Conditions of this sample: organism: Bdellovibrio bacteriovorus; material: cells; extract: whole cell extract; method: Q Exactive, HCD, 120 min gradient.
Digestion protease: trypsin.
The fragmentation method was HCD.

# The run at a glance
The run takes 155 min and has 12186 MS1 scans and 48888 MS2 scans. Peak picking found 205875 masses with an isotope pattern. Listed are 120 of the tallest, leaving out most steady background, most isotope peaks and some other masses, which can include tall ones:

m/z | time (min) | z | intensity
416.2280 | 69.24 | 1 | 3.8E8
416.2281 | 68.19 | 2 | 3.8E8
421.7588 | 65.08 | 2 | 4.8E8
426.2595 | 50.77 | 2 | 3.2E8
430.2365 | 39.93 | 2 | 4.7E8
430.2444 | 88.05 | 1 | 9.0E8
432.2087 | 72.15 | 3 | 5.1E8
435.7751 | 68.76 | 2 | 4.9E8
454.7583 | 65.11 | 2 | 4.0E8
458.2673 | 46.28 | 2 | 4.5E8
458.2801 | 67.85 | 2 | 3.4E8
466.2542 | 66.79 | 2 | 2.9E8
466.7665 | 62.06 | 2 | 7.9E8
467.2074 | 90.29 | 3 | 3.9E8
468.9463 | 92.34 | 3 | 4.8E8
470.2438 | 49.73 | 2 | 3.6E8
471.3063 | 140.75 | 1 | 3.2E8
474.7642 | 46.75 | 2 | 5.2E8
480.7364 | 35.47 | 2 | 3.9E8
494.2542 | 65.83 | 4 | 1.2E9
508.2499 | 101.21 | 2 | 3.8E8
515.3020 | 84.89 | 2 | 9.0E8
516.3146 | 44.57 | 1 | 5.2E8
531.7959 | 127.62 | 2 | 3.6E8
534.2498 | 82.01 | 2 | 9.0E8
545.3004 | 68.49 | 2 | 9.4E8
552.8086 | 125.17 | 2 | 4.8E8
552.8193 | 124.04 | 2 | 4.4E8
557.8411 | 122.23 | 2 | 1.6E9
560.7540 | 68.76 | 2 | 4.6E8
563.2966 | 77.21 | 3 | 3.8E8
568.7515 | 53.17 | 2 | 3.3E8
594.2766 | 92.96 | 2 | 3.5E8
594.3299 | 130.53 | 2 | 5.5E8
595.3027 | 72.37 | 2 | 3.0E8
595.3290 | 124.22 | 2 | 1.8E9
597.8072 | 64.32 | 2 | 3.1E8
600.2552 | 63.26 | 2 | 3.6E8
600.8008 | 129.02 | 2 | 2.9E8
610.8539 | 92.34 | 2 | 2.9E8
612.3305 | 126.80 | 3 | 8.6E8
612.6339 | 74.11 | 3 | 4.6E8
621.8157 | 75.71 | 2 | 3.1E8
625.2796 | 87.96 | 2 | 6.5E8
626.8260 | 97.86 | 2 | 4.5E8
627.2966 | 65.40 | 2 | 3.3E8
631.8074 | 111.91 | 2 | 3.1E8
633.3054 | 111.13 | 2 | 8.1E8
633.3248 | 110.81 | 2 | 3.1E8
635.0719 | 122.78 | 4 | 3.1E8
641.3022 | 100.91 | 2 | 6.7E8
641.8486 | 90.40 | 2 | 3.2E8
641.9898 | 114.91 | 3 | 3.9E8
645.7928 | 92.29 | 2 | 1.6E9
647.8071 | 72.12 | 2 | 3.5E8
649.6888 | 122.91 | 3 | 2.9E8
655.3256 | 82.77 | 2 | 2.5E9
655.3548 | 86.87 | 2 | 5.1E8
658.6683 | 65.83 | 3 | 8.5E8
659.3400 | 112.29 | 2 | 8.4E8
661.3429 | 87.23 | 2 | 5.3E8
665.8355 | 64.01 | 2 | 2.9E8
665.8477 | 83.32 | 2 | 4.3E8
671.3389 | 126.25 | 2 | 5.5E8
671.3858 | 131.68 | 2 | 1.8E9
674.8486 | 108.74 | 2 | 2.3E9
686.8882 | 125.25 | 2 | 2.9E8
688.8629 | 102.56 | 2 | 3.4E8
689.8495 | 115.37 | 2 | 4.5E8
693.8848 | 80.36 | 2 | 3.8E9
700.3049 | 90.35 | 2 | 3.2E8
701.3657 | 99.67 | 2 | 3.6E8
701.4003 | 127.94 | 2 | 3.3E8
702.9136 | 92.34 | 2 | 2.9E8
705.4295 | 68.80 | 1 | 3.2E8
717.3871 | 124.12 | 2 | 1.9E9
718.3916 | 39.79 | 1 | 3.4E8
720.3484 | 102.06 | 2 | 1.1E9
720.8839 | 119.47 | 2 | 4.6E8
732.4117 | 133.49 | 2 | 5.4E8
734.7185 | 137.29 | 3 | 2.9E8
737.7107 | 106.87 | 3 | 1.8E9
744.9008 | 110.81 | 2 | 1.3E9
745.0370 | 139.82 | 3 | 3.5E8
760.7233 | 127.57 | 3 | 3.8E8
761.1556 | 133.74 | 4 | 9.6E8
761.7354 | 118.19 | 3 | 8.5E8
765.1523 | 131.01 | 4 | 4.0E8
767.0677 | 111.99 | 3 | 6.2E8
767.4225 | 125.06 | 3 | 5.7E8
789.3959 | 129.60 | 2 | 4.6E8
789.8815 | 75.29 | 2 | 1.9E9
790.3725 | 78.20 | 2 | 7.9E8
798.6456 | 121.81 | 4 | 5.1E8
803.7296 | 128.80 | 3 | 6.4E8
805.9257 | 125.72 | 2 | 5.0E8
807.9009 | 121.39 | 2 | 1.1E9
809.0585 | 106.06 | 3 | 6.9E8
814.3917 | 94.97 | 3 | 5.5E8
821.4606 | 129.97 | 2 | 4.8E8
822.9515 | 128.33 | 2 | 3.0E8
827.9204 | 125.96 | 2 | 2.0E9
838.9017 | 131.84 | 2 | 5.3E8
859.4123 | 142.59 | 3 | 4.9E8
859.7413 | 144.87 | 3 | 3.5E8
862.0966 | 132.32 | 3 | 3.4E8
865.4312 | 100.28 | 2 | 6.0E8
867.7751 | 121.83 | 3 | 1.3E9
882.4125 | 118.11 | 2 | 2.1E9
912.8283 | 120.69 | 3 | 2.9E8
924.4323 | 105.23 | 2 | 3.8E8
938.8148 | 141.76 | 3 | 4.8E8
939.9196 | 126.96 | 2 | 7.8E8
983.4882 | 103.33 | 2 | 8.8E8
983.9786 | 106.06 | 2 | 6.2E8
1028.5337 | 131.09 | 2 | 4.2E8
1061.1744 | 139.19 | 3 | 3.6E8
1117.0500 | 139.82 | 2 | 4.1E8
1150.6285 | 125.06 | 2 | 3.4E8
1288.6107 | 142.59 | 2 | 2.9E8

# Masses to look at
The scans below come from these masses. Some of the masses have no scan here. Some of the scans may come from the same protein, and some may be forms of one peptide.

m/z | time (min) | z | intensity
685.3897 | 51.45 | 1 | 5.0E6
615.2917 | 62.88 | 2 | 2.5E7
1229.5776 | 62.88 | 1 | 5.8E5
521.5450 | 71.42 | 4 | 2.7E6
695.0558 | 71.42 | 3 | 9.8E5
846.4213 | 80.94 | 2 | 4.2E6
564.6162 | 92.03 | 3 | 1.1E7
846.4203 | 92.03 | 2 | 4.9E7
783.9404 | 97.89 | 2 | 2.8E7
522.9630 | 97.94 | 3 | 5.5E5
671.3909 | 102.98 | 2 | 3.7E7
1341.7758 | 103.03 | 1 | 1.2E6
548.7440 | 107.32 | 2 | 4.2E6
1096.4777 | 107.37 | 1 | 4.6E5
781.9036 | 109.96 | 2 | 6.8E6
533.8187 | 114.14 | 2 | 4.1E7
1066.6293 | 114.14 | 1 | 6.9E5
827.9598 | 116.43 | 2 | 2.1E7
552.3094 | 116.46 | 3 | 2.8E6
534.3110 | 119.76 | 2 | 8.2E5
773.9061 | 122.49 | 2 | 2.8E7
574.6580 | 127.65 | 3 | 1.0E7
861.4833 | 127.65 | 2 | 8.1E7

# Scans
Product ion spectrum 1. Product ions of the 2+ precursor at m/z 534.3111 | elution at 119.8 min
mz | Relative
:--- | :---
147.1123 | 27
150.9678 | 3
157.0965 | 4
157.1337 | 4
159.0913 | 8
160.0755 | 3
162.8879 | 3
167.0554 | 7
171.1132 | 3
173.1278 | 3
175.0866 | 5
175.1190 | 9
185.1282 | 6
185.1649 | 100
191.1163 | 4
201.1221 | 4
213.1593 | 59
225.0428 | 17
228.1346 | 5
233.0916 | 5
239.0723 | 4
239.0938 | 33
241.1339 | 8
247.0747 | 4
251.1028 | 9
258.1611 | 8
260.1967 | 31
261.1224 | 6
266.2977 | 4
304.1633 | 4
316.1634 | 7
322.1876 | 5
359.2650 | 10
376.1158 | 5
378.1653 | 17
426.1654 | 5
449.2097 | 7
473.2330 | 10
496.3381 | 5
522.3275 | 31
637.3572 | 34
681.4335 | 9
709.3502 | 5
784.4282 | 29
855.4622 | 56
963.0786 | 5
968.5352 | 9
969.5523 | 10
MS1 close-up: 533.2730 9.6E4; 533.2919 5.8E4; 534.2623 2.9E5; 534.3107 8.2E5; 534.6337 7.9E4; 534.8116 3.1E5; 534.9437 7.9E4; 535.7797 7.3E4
Putative IDs:
  VLAFN[Deamidated]YVLK [confident, 99%]
Peak assignments: 147.1123 y1, 157.1337 int(LA-CO), 185.1282 int(LA), 185.1649 a2, 213.1593 b2, 260.1967 y2, 359.2650 y3, 378.1653 int(N[Deamidated]YV), 426.1654 int(FN[Deamidated]Y), 522.3275 y4, 637.3572 y5, 709.3502 b6, 784.4282 y6, 855.4622 y7, 968.5352 y8

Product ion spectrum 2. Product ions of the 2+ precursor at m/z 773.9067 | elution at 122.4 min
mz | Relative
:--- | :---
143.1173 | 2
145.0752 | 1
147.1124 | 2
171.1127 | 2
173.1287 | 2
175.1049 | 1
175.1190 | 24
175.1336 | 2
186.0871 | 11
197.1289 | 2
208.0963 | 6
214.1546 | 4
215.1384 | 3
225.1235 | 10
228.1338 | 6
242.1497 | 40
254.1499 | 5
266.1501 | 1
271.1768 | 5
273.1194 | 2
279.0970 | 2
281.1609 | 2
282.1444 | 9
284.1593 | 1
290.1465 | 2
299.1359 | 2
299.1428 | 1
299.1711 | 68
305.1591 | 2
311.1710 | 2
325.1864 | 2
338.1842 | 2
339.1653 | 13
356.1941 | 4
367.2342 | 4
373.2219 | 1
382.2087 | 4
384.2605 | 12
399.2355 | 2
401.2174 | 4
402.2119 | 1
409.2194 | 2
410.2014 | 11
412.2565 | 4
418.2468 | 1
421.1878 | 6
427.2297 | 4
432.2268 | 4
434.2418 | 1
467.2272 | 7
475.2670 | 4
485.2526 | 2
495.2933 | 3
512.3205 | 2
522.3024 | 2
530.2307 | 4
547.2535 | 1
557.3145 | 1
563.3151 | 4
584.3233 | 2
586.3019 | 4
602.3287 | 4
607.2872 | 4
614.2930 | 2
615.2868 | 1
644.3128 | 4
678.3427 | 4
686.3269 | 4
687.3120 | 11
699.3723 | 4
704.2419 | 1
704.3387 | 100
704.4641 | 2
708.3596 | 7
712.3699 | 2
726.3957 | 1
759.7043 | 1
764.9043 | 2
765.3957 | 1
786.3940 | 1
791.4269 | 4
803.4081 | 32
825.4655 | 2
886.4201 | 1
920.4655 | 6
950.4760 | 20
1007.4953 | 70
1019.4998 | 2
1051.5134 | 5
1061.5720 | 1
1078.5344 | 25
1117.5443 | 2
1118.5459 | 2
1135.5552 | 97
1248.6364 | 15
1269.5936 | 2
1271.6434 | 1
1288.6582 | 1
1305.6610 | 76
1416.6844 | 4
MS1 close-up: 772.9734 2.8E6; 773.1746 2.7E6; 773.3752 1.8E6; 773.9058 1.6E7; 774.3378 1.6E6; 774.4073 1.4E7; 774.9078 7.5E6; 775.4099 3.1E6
Putative IDs:
  IQGLGAGFVPSVMDR [confident, 99%]
Peak assignments: 143.1173 int(GL-CO), 171.1127 int(GL), 175.1190 y1, 186.0871 int(QG), 197.1289 int(VP), 214.1546 a2, 225.1235 b2-NH3, 228.1338 int(GLG), 242.1497 b2, 266.1501 int(VPS-H2O), 271.1768 a3, 273.1194 y2-NH3, 281.1609 b3-H2O, 282.1444 b3-NH3, 284.1593 int(VPS), 290.1465 y2, 299.1711 b3, 356.1941 int(QGLG), 384.2605 a4, 401.2174 int(GFVP), 402.2119 y7 2+, 412.2565 b4, 421.1878 y3, 467.2272 y8-NH3 2+, 522.3024 b6-H2O, 530.2307 int(PSVMD), 607.2872 y5, 686.3269 y6-H2O, 687.3120 y6-NH3, 704.3387 y6, 708.3596 y14-H2O 2+, 726.3957 b8-H2O, 764.9043 prec-H2O 2+, 765.3957 prec-NH3 2+, 803.4081 y7, 825.4655 b9-H2O, 950.4760 y8, 1007.4953 y9, 1078.5344 y10, 1117.5443 y11-H2O, 1118.5459 y11-H2O isotope, 1135.5552 y11, 1248.6364 y12, 1305.6610 y13, 1416.6844 y14-NH3

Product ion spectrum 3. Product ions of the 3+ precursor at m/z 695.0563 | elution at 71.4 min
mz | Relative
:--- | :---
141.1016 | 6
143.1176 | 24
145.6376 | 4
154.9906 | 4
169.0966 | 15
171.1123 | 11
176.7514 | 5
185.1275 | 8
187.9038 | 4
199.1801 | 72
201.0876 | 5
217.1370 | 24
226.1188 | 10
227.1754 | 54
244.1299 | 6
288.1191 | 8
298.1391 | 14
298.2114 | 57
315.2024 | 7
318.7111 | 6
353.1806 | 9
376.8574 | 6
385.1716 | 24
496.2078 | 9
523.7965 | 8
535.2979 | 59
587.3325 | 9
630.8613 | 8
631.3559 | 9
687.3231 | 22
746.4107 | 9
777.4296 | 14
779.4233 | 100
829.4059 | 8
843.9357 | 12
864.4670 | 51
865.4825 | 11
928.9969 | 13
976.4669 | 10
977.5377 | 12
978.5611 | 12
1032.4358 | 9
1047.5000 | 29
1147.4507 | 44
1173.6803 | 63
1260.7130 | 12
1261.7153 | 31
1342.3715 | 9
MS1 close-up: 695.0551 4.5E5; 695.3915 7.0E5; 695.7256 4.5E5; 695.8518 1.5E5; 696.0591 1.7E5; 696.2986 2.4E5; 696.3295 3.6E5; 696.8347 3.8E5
Putative IDs:
  IIAVEPAESPVLSGGKPGPHK [confident, 99%]
Peak assignments: 141.1016 int(PA-CO), 143.1176 int(AV-CO), 169.0966 int(PA), 171.1123 int(AV), 185.1275 int(IA), 199.1801 a2, 201.0876 int(AE), 227.1754 b2, 288.1191 int(AES), 298.1391 int(EPA), 298.2114 b3, 385.1716 int(PAES), 535.2979 y5, 587.3325 y12 2+, 630.8613 y13 2+, 777.4296 y8, 779.4233 y16 2+, 843.9357 y17 2+, 864.4670 y9, 928.9969 y19 2+, 977.5377 y10, 1173.6803 y12, 1260.7130 y13

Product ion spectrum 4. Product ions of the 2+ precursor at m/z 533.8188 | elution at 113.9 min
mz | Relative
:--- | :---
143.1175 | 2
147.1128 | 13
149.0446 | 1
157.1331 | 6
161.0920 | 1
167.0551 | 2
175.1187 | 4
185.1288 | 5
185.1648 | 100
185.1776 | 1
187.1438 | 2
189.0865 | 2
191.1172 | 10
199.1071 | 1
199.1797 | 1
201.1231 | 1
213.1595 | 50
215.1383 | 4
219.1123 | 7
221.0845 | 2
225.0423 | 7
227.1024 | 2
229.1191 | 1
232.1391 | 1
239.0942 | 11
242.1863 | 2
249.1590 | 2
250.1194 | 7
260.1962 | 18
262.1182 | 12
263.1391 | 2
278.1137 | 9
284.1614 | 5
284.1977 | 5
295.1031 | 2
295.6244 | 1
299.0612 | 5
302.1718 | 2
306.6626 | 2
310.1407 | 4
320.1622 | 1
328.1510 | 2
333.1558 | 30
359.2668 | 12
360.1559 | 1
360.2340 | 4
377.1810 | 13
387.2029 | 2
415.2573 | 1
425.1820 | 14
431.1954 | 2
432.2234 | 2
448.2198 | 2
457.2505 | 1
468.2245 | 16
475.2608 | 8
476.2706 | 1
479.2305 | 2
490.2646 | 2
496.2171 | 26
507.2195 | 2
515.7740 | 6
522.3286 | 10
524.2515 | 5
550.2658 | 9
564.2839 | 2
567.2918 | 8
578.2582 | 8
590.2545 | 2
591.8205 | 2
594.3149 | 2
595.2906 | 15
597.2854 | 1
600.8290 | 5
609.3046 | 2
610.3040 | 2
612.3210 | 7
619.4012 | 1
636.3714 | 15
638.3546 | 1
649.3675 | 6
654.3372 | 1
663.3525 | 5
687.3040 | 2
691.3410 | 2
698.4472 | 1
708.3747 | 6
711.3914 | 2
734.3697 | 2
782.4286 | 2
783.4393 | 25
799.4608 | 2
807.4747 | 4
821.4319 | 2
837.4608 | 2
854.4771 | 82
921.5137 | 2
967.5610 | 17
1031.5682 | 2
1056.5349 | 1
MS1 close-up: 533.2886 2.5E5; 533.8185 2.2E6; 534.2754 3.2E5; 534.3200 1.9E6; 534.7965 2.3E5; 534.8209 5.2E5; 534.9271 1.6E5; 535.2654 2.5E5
Against scan 1, the neutral mass is about 0.98 Da lighter. Recurring here: scan 1's b2, y1, y2, y3 and y4. Moved by the same mass: that scan's b6 to 708.3747, y5 to 636.3714, y6 to 783.4393, y7 to 854.4771, y8 to 967.5610.
Putative IDs:
  VLAFNYVLK [confident, 99%]
Peak assignments: 147.1128 y1, 157.1331 int(LA-CO), 185.1288 int(LA), 185.1648 a2, 191.1172 int(AF-CO), 213.1595 b2, 219.1123 int(AF), 242.1863 y2-H2O, 250.1194 int(NY-CO), 260.1962 y2, 262.1182 int(FN), 263.1391 int(YV), 278.1137 int(NY), 284.1977 b3, 333.1558 int(AFN), 359.2668 y3, 377.1810 int(NYV), 425.1820 int(FNY), 490.2646 int(NYVL), 496.2171 int(AFNY), 522.3286 y4, 524.2515 int(FNYV), 636.3714 y5, 691.3410 b6-NH3, 708.3747 b6, 783.4393 y6, 854.4771 y7, 967.5610 y8

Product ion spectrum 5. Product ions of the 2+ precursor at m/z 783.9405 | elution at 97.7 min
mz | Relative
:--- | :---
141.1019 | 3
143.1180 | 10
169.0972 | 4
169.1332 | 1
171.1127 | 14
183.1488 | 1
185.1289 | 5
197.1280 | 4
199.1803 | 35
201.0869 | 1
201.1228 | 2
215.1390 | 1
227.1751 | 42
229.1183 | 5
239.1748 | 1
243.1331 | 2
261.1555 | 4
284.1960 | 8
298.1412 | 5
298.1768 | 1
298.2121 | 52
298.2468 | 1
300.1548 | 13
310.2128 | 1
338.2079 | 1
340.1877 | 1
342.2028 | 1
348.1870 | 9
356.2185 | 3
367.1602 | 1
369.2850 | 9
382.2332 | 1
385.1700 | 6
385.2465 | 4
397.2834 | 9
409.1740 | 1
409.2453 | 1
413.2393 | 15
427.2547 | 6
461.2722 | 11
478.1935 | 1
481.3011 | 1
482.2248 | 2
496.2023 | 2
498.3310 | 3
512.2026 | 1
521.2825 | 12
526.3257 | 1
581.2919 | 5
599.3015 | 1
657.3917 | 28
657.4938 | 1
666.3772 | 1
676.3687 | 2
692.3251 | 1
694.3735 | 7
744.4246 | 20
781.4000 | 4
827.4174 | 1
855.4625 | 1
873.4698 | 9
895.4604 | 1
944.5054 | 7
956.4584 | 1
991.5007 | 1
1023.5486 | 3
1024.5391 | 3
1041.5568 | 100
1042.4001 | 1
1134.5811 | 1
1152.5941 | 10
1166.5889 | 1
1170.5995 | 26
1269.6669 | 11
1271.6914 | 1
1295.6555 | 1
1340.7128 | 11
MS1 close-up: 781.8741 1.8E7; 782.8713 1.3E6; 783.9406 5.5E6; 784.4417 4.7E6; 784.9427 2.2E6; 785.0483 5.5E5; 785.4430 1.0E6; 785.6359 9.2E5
Compared with scan 3, this peptide measures about 516.28 Da lighter. Shared peaks include that scan's b2 and b3. Moved by the same mass, divided by the ion's charge: that scan's y8 to 261.1555 (y3 here), y9 to 348.1870 (y4 here), y12 to 657.3917 (y7 here), y13 to 744.4246 (y8 here), y16 2+ to 521.2825 (y11 2+ here).
Putative IDs:
  IIAVEPAESPVLSGGK [confident, 99%]
Peak assignments: 141.1019 int(PA-CO), 143.1180 int(AV-CO), 169.0972 int(PA), 169.1332 int(PV-CO), 171.1127 int(AV), 185.1289 int(IA), 197.1280 int(PV), 199.1803 a2, 201.0869 int(AE), 201.1228 int(LS), 227.1751 b2, 229.1183 int(VE), 261.1555 y3, 284.1960 int(IAV), 298.1412 int(EPA), 298.2121 b3, 300.1548 int(AVE), 310.2128 int(PVL), 348.1870 y4, 369.2850 a4, 385.1700 int(PAES), 397.2834 b4, 413.2393 int(IAVE), 461.2722 y5, 482.2248 int(PAESP), 498.3310 a5, 521.2825 y11 2+, 526.3257 b5, 581.2919 int(PAESPV), 657.3917 y7, 744.4246 y8, 855.4625 y9-H2O, 873.4698 y9, 944.5054 y10, 1023.5486 y11-H2O, 1024.5391 y11-NH3, 1041.5568 y11, 1152.5941 y12-H2O, 1170.5995 y12, 1269.6669 y13, 1340.7128 y14

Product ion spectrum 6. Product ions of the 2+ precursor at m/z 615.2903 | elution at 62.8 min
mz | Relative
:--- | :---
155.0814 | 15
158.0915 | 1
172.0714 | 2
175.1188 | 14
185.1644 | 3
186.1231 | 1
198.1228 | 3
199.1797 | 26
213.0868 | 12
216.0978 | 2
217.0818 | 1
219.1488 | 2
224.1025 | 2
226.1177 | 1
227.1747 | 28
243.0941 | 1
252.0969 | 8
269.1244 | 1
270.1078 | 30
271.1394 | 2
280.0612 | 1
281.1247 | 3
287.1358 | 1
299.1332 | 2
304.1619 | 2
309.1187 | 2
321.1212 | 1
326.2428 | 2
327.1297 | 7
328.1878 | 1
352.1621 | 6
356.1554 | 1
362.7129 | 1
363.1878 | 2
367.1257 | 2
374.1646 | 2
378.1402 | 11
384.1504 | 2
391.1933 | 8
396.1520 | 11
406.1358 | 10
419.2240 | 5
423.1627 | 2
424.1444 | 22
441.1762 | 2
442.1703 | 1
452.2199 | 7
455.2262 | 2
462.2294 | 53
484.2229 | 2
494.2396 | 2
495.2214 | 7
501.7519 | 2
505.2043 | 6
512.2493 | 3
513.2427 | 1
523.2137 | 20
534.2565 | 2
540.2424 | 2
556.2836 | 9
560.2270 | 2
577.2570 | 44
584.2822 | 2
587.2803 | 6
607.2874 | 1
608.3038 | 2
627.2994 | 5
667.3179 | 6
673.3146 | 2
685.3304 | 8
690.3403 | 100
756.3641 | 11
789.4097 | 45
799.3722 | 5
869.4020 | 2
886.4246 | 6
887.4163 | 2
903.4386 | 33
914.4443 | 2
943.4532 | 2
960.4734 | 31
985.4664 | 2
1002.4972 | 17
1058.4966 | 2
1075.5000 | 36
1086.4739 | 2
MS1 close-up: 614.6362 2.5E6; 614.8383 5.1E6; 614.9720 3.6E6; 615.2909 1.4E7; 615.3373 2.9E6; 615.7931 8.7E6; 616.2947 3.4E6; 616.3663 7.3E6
Putative IDs:
  GPDGNVLDASER [confident, 99%]
Peak assignments: 155.0814 b2, 158.0915 y1-NH3, 172.0714 int(GN), 175.1188 y1, 213.0868 int(PD), 217.0818 int(SE), 252.0969 b3-H2O, 270.1078 b3, 271.1394 int(GNV), 287.1358 y2-NH3, 299.1332 a4, 304.1619 y2, 309.1187 b4-H2O, 327.1297 b4, 328.1878 int(VLD), 374.1646 y3-NH3, 384.1504 int(PDGN), 391.1933 y3, 423.1627 b5-H2O, 424.1444 b5-NH3, 441.1762 b5, 462.2294 y4, 512.2493 a6, 523.2137 b6-NH3, 540.2424 b6, 560.2270 y5-NH3, 577.2570 y5, 673.3146 y6-NH3, 690.3403 y6, 789.4097 y7, 886.4246 y8-NH3, 943.4532 y9-NH3, 960.4734 y9, 1075.5000 y10

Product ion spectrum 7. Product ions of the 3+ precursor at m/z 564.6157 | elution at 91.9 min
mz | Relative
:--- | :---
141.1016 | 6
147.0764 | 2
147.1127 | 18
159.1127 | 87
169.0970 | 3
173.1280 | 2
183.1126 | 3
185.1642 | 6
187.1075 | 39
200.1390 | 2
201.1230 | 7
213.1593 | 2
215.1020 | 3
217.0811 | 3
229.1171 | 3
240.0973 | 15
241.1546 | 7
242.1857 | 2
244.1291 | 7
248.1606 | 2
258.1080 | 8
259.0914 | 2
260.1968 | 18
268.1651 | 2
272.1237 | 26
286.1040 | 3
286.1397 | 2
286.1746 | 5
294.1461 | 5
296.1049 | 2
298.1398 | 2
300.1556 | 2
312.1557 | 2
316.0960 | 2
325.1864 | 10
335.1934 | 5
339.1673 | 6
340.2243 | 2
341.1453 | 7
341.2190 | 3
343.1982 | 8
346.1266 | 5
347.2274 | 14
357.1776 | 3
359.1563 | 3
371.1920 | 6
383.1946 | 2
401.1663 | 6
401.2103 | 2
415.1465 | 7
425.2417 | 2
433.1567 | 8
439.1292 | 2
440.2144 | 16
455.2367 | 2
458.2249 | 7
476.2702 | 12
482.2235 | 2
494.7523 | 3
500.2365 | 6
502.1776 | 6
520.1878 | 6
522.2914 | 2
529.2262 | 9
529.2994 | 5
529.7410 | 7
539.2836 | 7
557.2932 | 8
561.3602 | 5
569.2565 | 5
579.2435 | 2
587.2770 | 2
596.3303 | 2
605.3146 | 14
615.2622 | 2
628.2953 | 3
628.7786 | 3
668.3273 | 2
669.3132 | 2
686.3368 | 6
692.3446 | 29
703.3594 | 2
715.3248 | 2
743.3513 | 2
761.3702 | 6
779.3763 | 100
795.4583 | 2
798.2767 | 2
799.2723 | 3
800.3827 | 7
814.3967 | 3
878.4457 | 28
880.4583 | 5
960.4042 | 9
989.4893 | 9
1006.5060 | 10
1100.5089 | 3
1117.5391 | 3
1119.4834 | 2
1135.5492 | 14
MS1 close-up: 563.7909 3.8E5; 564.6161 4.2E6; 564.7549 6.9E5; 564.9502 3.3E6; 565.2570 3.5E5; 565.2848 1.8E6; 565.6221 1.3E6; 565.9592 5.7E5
Putative IDs:
  SVVDGVEQVSSEESIK [confident, 99%]
Peak assignments: 147.1127 y1, 159.1127 a2, 169.0970 b2-H2O, 173.1280 int(SI-CO), 183.1126 int(SI-H2O), 187.1075 b2, 201.1230 int(SI), 215.1020 int(VD), 217.0811 int(SE), 229.1171 int(VE), 240.0973 int(EQ-H2O), 242.1857 y2-H2O, 258.1080 int(EQ), 259.0914 int(EE), 260.1968 y2, 268.1651 b3-H2O, 272.1237 int(VDG), 286.1397 int(GVE), 286.1746 b3, 339.1673 int(VEQ-H2O), 346.1266 int(SEE), 347.2274 y3, 357.1776 int(VEQ), 371.1920 int(VVDG), 383.1946 b4-H2O, 401.1663 int(DGVE), 433.1567 int(SSEE), 440.2144 b5-H2O, 458.2249 b5, 476.2702 y4, 494.7523 y9-H2O 2+, 529.2994 a6, 539.2836 b6-H2O, 557.2932 b6, 605.3146 y5, 668.3273 b7-H2O, 686.3368 b7, 692.3446 y6, 761.3702 y7-H2O, 779.3763 y7, 814.3967 b8, 878.4457 y8, 1006.5060 y9, 1117.5391 y10-H2O, 1135.5492 y10

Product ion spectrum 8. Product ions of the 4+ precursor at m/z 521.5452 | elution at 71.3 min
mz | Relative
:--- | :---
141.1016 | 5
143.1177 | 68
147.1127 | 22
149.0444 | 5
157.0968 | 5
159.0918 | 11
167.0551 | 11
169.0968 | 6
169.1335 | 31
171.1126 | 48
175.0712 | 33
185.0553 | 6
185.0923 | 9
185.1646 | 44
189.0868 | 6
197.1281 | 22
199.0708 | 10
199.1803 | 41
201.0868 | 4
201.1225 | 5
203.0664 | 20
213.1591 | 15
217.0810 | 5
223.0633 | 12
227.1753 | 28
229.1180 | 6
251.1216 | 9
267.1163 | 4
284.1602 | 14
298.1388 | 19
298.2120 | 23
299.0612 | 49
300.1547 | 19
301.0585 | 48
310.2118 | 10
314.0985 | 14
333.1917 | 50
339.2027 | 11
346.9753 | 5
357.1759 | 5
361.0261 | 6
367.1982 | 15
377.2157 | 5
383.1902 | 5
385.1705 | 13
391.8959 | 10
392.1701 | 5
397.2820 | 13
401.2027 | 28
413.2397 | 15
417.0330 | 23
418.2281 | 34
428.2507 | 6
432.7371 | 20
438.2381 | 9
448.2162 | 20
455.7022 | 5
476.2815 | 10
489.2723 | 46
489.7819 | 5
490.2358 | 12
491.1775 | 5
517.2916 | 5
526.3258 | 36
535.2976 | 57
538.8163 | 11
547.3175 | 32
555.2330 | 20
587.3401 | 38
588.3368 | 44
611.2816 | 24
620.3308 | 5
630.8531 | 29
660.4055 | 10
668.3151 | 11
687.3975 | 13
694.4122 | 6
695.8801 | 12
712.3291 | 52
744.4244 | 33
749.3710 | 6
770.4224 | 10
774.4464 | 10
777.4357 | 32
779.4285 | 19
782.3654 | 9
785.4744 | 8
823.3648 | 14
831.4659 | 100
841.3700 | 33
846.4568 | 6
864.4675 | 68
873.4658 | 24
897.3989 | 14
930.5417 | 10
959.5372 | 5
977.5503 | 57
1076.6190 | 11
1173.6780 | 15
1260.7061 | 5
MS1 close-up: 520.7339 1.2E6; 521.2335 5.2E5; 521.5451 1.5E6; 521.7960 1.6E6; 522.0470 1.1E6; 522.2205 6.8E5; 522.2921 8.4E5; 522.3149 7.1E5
Same neutral mass as scan 3, at another charge and at about the same time. Recurring here: that scan's y8, y9, y10, y12, y12 2+, y13, y13 2+ and y16 2+.
Putative IDs:
  IIAVEPAESPVLSGGKPGPHK [confident, 99%]
Peak assignments: 147.1127 y1, 199.1803 a2, 227.1753 b2, 284.1602 int(SPV), 298.1388 int(EPA), 298.2120 b3, 300.1547 int(AVE), 310.2118 int(PVL), 385.1705 int(PAES), 391.8959 y12 3+, 397.2820 b4, 413.2397 int(IAVE), 432.7371 y9 2+, 517.2916 prec-NH3 4+, 526.3258 b5, 535.2976 y5, 538.8163 y11 2+, 587.3401 y12 2+, 630.8531 y13 2+, 694.4122 b7, 770.4224 y16-H2O 2+, 777.4357 y8, 779.4285 y16 2+, 846.4568 y9-H2O, 864.4675 y9, 959.5372 y10-H2O, 977.5503 y10, 1076.6190 y11, 1173.6780 y12, 1260.7061 y13

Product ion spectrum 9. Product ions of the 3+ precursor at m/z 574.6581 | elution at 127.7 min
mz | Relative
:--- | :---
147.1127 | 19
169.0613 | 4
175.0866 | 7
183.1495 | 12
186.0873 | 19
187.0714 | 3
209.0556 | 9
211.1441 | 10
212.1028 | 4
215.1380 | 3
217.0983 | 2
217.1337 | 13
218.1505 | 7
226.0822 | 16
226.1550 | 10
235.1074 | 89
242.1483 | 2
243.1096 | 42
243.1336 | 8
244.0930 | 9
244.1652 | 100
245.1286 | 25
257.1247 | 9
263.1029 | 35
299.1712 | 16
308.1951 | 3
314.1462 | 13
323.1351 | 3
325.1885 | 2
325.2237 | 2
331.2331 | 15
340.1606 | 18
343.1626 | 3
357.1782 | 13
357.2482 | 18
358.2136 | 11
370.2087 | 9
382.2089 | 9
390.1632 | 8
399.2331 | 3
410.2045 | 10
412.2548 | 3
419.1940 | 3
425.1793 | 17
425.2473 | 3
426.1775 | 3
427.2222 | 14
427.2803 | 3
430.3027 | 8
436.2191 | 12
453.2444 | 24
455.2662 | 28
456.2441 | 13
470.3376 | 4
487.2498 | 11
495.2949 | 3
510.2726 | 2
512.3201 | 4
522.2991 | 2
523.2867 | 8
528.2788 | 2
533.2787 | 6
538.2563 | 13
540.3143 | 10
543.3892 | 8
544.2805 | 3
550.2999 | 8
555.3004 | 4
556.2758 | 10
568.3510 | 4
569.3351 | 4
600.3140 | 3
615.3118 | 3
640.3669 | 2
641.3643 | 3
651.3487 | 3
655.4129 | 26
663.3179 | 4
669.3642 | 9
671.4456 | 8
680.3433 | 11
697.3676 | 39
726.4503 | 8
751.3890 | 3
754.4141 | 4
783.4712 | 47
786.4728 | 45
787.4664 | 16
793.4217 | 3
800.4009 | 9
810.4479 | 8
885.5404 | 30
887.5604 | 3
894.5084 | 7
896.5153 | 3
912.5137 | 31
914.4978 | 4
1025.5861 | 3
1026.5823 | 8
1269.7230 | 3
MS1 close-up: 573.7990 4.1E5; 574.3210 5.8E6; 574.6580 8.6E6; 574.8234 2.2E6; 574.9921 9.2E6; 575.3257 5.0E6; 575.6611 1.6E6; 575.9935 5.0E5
Putative IDs:
  NQPLPFLEGAGQIIPK [confident, 99%]
Peak assignments: 147.1127 y1, 186.0873 int(GAG), 226.0822 b2-NH3, 226.1550 y2-H2O, 243.1096 b2, 244.1652 y2, 257.1247 int(AGQ), 299.1712 int(GQI), 308.1951 int(PLP), 314.1462 int(GAGQ), 323.1351 b3-NH3, 340.1606 b3, 357.2482 y3, 358.2136 int(LPF), 370.2087 int(AGQI), 412.2548 int(GQII), 425.2473 a4, 436.2191 b4-NH3, 453.2444 b4, 455.2662 int(PLPF), 470.3376 y4, 522.2991 a5, 550.2999 b5, 568.3510 int(PLPFL), 615.3118 int(PFLEGA), 655.4129 y6, 680.3433 b6-NH3, 697.3676 b6, 726.4503 y7, 783.4712 y8, 793.4217 b7-NH3, 810.4479 b7, 894.5084 y9-H2O, 912.5137 y9, 1025.5861 y10, 1269.7230 y12
Another precursor seems to contribute: DFVDQLVLAK, 2+, precursor 574.32. Ions: 218.1505 y2, 263.1029 b2, 331.2331 y3, 430.3027 y4, 543.3892 y5, 671.4456 y6, 786.4728 y7, 885.5404 y8

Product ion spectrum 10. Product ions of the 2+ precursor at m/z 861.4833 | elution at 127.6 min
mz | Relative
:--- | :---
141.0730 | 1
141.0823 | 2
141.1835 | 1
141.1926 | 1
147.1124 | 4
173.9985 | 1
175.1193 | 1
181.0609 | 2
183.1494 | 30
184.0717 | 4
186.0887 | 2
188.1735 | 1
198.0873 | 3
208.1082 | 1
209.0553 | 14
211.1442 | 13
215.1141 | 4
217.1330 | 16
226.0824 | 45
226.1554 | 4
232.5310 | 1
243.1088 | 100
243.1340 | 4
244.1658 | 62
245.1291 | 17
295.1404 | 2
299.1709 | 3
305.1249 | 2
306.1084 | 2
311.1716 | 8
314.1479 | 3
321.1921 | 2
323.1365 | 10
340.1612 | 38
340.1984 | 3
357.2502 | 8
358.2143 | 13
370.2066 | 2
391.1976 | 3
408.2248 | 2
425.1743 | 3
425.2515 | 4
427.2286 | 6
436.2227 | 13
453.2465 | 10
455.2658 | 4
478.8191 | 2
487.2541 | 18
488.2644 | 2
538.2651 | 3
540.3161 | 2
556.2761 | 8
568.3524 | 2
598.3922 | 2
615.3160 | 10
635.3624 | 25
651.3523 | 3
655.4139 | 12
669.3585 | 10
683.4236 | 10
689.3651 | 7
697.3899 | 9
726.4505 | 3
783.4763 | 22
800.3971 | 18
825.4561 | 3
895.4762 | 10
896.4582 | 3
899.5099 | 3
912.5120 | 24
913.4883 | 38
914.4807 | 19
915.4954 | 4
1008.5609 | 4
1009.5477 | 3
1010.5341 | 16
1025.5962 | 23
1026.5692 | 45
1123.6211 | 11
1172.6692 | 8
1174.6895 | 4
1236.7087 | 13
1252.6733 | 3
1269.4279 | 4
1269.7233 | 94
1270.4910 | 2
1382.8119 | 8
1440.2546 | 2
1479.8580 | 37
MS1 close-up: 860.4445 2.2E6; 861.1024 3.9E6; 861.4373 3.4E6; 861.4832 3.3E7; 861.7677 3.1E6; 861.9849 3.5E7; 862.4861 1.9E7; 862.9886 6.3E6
Same neutral mass as scan 9, in a different charge state and at about the same time. Shared peaks include that scan's y2, y3, y6, y7, y8, y9, y10 and y12.
Putative IDs:
  NQPLPFLEGAGQIIPK [confident, 99%]
Peak assignments: 147.1124 y1, 183.1494 int(PL-CO), 186.0887 int(GQ), 211.1442 int(PL), 215.1141 a2, 217.1330 int(PF-CO), 226.0824 b2-NH3, 226.1554 y2-H2O, 243.1088 b2, 243.1340 int(LE), 244.1658 y2, 245.1291 int(PF), 299.1709 int(GQI), 314.1479 int(GAGQ), 323.1365 b3-NH3, 340.1612 b3, 357.2502 y3, 358.2143 int(LPF), 370.2066 int(AGQI), 425.2515 a4, 436.2227 b4-NH3, 453.2465 b4, 455.2658 int(PLPF), 487.2541 int(PFLE), 568.3524 int(PLPFL), 598.3922 y5, 615.3160 int(PFLEGA), 635.3624 y12 2+, 655.4139 y6, 697.3899 int(PLPFLE), 726.4505 y7, 783.4763 y8, 912.5120 y9, 1025.5962 y10, 1172.6692 y11, 1269.7233 y12, 1382.8119 y13, 1479.8580 y14

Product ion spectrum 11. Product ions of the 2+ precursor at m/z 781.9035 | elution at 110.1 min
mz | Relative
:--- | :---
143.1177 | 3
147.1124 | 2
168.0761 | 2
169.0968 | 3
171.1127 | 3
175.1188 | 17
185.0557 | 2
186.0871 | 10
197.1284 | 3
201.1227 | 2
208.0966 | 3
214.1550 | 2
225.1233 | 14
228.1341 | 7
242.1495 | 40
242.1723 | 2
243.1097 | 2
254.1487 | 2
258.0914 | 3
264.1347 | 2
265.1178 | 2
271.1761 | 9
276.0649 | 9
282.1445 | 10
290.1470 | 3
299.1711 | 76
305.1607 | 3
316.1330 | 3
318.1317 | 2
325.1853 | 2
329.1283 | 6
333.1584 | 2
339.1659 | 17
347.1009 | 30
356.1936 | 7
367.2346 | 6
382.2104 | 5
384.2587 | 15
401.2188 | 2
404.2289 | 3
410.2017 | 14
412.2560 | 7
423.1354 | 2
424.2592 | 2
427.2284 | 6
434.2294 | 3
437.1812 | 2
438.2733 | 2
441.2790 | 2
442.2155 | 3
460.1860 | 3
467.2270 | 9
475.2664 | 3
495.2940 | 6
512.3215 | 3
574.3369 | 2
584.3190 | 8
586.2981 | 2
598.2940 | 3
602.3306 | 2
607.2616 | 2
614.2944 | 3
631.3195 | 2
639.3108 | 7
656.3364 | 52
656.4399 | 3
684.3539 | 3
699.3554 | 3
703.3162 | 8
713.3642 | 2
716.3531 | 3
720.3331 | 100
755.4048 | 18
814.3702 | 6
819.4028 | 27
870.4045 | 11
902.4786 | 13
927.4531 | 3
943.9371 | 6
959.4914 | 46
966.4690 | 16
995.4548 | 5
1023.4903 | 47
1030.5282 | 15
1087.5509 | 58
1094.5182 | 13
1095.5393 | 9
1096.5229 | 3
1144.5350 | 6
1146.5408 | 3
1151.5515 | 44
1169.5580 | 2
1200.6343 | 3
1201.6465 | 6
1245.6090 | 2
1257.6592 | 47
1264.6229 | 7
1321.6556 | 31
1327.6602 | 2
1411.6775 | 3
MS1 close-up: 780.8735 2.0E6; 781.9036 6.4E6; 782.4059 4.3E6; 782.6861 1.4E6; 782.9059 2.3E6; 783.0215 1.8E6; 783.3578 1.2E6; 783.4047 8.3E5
Compared with scan 2, this peptide measures about 15.99 Da heavier. Recurring here: scan 2's b2, b3, b4, y1 and y2. Shifted by that mass, divided by the ion's charge: scan 2's y3 to 437.1812, y6 to 720.3331, y7 to 819.4028, y7 2+ to 410.2017, y8 to 966.4690.
Putative IDs:
  IQGLGAGFVPSVM[Oxidation]DR [confident, 99%]
Peak assignments: 143.1177 int(GL-CO), 171.1127 int(GL), 175.1188 y1, 186.0871 int(QG), 197.1284 int(VP), 214.1550 a2, 225.1233 b2-NH3, 228.1341 int(GLG), 242.1495 b2, 271.1761 a3, 282.1445 b3-NH3, 290.1470 y2, 299.1711 b3, 333.1584 int(GAGF), 356.1936 int(QGLG), 384.2587 a4, 401.2188 int(GFVP), 410.2017 y7 2+, 412.2560 b4, 437.1812 y3, 656.3364 y6-CH4SO, 716.3531 y14-H2O 2+, 720.3331 y6, 755.4048 y7-CH4SO, 819.4028 y7, 959.4914 y9-CH4SO, 966.4690 y8, 1023.4903 y9, 1030.5282 y10-CH4SO, 1087.5509 y11-CH4SO, 1151.5515 y11, 1200.6343 y12-CH4SO, 1257.6592 y13-CH4SO, 1264.6229 y12, 1321.6556 y13

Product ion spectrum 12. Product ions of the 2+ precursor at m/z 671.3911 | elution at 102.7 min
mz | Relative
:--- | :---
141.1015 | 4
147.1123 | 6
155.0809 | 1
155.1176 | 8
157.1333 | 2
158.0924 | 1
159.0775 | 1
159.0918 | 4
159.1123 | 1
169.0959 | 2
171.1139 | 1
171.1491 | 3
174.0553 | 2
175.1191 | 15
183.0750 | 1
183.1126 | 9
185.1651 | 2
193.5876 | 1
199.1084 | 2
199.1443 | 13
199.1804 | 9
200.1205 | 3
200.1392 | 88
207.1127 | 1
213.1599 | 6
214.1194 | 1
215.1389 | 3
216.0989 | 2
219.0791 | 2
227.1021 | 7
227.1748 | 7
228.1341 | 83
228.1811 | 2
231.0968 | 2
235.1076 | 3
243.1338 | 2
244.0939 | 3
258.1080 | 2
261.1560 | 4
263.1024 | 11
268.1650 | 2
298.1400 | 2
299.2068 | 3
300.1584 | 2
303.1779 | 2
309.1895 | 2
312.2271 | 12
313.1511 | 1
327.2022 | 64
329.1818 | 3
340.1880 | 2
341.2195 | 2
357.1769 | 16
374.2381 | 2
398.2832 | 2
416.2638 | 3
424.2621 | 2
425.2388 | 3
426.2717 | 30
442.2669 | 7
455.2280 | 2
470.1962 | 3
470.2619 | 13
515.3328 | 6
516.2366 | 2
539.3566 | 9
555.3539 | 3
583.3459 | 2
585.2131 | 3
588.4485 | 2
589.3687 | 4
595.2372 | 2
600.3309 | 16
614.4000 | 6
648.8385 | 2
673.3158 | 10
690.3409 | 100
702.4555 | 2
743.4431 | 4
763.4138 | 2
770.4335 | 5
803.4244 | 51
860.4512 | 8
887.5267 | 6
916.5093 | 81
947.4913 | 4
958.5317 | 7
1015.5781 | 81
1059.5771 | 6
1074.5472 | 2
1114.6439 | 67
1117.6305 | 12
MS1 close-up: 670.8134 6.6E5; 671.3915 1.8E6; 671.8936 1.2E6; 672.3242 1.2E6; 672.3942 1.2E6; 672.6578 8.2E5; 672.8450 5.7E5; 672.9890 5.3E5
Putative IDs:
  NIVVIIPSTTER [confident, 99%]
Peak assignments: 158.0924 y1-NH3, 171.1491 int(VV-CO), 175.1191 y1, 185.1651 int(IV-CO), 199.1443 int(VV), 199.1804 int(II-CO), 200.1392 a2, 213.1599 int(IV), 227.1748 int(II), 228.1341 b2, 231.0968 int(TE), 299.2068 a3, 309.1895 b3-H2O, 312.2271 int(IVV), 327.2022 b3, 426.2717 b4, 539.3566 b5, 673.3158 y6-NH3, 690.3409 y6, 803.4244 y7, 916.5093 y8, 1015.5781 y9, 1114.6439 y10

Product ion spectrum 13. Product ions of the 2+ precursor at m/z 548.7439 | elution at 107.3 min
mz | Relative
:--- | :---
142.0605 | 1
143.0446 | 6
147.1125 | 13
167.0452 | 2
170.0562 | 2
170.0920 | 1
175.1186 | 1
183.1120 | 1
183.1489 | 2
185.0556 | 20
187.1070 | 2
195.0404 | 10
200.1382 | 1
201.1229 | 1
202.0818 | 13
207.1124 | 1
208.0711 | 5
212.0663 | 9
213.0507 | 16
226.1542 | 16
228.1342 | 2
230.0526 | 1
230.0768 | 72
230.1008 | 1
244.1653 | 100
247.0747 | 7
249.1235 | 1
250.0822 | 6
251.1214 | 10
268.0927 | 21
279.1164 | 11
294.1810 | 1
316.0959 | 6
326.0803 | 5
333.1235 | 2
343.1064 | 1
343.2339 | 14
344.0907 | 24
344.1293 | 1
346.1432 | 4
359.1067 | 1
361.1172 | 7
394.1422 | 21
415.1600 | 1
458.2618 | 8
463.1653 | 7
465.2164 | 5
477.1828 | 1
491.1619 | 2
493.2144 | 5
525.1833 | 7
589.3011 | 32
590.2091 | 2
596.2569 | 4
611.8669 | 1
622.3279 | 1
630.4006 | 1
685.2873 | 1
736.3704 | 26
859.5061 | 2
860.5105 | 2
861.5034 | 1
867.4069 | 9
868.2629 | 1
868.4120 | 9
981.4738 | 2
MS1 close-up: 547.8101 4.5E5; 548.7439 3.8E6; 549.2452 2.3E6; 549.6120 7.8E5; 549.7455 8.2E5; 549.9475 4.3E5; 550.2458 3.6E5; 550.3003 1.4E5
Putative IDs:
  DNMFMDVPK [confident, 99%]
Peak assignments: 147.1125 y1, 202.0818 a2, 212.0663 b2-H2O, 213.0507 b2-NH3, 226.1542 y2-H2O, 230.0768 b2, 244.1653 y2, 247.0747 int(MD), 251.1214 int(MF-CO), 279.1164 int(MF), 333.1235 a3, 343.1064 b3-H2O, 343.2339 y3, 344.0907 b3-NH3, 346.1432 int(MDV), 361.1172 b3, 394.1422 int(FMD), 458.2618 y4, 491.1619 b4-NH3, 493.2144 int(FMDV), 525.1833 int(MFMD), 589.3011 y5, 736.3704 y6, 867.4069 y7, 868.4120 y7 isotope

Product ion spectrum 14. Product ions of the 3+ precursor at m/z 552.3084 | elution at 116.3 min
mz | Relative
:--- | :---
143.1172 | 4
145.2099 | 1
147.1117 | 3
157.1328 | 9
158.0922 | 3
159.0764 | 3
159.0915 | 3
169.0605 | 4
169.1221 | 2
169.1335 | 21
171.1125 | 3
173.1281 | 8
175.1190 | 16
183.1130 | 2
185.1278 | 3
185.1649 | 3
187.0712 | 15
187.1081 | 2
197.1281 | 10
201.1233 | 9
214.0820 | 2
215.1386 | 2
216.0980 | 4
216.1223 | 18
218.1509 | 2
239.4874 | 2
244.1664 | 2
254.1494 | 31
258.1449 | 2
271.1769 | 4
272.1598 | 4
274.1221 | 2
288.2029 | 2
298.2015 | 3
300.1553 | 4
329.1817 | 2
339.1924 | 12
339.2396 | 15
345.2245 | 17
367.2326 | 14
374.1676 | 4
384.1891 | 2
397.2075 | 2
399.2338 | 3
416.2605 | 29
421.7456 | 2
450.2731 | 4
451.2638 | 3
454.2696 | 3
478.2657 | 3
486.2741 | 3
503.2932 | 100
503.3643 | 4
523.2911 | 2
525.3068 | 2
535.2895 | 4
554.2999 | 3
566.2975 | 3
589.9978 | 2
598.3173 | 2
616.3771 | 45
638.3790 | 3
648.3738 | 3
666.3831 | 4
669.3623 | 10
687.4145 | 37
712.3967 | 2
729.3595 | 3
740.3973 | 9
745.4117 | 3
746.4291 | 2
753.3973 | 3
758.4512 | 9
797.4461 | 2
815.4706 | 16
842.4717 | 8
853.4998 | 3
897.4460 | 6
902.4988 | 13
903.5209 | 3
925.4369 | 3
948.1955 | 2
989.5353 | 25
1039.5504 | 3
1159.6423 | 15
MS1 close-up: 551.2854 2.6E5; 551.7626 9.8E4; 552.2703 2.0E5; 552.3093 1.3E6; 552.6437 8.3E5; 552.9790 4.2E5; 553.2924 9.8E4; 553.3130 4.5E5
Putative IDs:
  EGIPVGISSGAAISAGLR [confident, 99%]
Peak assignments: 143.1172 int(GI-CO), 157.1328 int(AI-CO), 158.0922 y1-NH3, 159.0764 a2, 169.0605 b2-H2O, 169.1335 int(PV-CO), 171.1125 int(GI), 173.1281 int(IS-CO), 175.1190 y1, 183.1130 int(IS-H2O), 185.1278 int(AI), 187.0712 b2, 197.1281 int(PV), 201.1233 int(IS), 216.0980 int(SGA), 254.1494 int(PVG), 258.1449 int(GIS), 271.1769 y2-NH3, 272.1598 a3, 288.2029 y2, 300.1553 b3, 329.1817 int(ISAG), 345.2245 y3, 367.2326 int(GIPV), 397.2075 b4, 399.2338 y4-NH3, 416.2605 y4, 478.2657 b5-H2O, 503.2932 y5, 535.2895 b6-H2O, 616.3771 y6, 648.3738 b7-H2O, 666.3831 b7, 687.4145 y7, 758.4512 y8, 815.4706 y9, 902.4988 y10, 989.5353 y11, 1039.5504 b12, 1159.6423 y13

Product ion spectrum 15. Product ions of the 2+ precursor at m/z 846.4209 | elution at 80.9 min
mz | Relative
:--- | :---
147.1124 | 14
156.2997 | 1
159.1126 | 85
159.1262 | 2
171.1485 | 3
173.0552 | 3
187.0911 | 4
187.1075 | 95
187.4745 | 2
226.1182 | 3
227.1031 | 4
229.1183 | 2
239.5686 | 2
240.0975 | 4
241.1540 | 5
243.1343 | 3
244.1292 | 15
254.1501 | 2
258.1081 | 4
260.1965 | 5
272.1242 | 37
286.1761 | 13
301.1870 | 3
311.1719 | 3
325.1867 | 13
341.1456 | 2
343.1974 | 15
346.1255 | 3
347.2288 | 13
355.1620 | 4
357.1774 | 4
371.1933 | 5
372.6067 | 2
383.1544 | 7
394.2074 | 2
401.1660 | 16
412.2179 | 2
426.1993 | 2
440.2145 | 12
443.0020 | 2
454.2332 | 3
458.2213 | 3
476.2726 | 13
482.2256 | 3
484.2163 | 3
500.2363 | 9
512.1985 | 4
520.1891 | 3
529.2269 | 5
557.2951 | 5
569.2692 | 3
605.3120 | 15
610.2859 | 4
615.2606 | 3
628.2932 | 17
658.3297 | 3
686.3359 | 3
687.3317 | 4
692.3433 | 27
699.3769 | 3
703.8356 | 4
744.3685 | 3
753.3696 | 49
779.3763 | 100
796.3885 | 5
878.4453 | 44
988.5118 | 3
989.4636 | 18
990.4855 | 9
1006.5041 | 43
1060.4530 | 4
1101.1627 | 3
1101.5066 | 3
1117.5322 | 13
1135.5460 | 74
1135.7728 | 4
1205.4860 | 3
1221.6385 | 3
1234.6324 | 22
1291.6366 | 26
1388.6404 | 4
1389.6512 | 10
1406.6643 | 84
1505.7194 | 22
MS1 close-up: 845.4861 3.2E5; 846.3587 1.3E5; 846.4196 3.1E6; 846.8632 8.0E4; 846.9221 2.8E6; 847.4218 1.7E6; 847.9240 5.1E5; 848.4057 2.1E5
The same neutral mass as scan 7, at another charge, but 11 min earlier. Shared peaks include that scan's y3, y4, y5, y6, y7, y8, y9 and y10.
Putative IDs:
  SVVDGVEQVSSEESIK [confident, 99%]
Peak assignments: 147.1124 y1, 159.1126 a2, 173.0552 int(DG), 187.1075 b2, 229.1183 int(VE), 240.0975 int(EQ-H2O), 258.1081 int(EQ), 260.1965 y2, 272.1242 int(VDG), 286.1761 b3, 346.1255 int(SEE), 347.2288 y3, 357.1774 int(VEQ), 371.1933 int(VVDG), 401.1660 int(DGVE), 440.2145 b5-H2O, 458.2213 b5, 476.2726 y4, 557.2951 b6, 605.3120 y5, 686.3359 b7, 692.3433 y6, 703.8356 y13 2+, 744.3685 y14-H2O 2+, 753.3696 y14 2+, 779.3763 y7, 796.3885 b8-H2O, 878.4453 y8, 1006.5041 y9, 1117.5322 y10-H2O, 1135.5460 y10, 1291.6366 y12, 1388.6404 y13-H2O, 1406.6643 y13, 1505.7194 y14

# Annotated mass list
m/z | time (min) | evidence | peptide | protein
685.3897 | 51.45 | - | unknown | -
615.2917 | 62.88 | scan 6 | GPDGNVLDASER | slyD
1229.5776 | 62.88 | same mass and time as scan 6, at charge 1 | GPDGNVLDASER | slyD
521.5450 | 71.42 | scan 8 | IIAVEPAESPVLSGGKPGPHK | cysteine synthase (Q6MMC6)
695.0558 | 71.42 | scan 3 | IIAVEPAESPVLSGGKPGPHK | cysteine synthase (Q6MMC6)
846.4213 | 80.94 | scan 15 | SVVDGVEQVSSEESIK | cysteine synthase (Q6MMC6)
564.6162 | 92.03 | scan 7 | SVVDGVEQVSSEESIK | cysteine synthase (Q6MMC6)
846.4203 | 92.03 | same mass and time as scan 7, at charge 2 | SVVDGVEQVSSEESIK | cysteine synthase (Q6MMC6)
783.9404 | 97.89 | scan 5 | IIAVEPAESPVLSGGK | cysteine synthase (Q6MMC6)
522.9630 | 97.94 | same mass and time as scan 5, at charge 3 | IIAVEPAESPVLSGGK | cysteine synthase (Q6MMC6)
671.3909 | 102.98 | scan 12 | NIVVIIPSTTER | cysteine synthase (Q6MMC6)
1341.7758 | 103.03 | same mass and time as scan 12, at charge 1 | NIVVIIPSTTER | cysteine synthase (Q6MMC6)
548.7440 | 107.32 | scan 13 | DNMFMDVPK | slyD
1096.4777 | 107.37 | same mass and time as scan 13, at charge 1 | DNMFMDVPK | slyD
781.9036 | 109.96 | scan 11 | IQGLGAGFVPSVM[Oxidation]DR | cysteine synthase (Q6MMC6)
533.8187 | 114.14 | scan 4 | VLAFNYVLK | slyD
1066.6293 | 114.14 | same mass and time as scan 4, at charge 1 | VLAFNYVLK | slyD
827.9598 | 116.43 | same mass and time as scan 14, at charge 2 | EGIPVGISSGAAISAGLR | cysteine synthase (Q6MMC6)
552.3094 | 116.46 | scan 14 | EGIPVGISSGAAISAGLR | cysteine synthase (Q6MMC6)
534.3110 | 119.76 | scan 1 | VLAFN[Deamidated]YVLK | slyD
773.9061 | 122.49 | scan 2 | IQGLGAGFVPSVMDR | cysteine synthase (Q6MMC6)
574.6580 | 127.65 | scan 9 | NQPLPFLEGAGQIIPK | slyD
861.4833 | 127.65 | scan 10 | NQPLPFLEGAGQIIPK | slyD

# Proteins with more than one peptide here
- Scans 1, 4, 6, 9, 10 and 13: 4 peptides of Peptidyl-prolyl cis-trans isomerase (slyD, Q6MQW6). These scans cover residues 4-40 and 69-77 of its 157 residues.
- Scans 2, 3, 5, 7, 8, 11, 12, 14 and 15: 6 peptides of cysteine synthase (Bd1710, Q6MMC6). These scans cover residues 199-250, 259-276 and 287-298 of its 329 residues.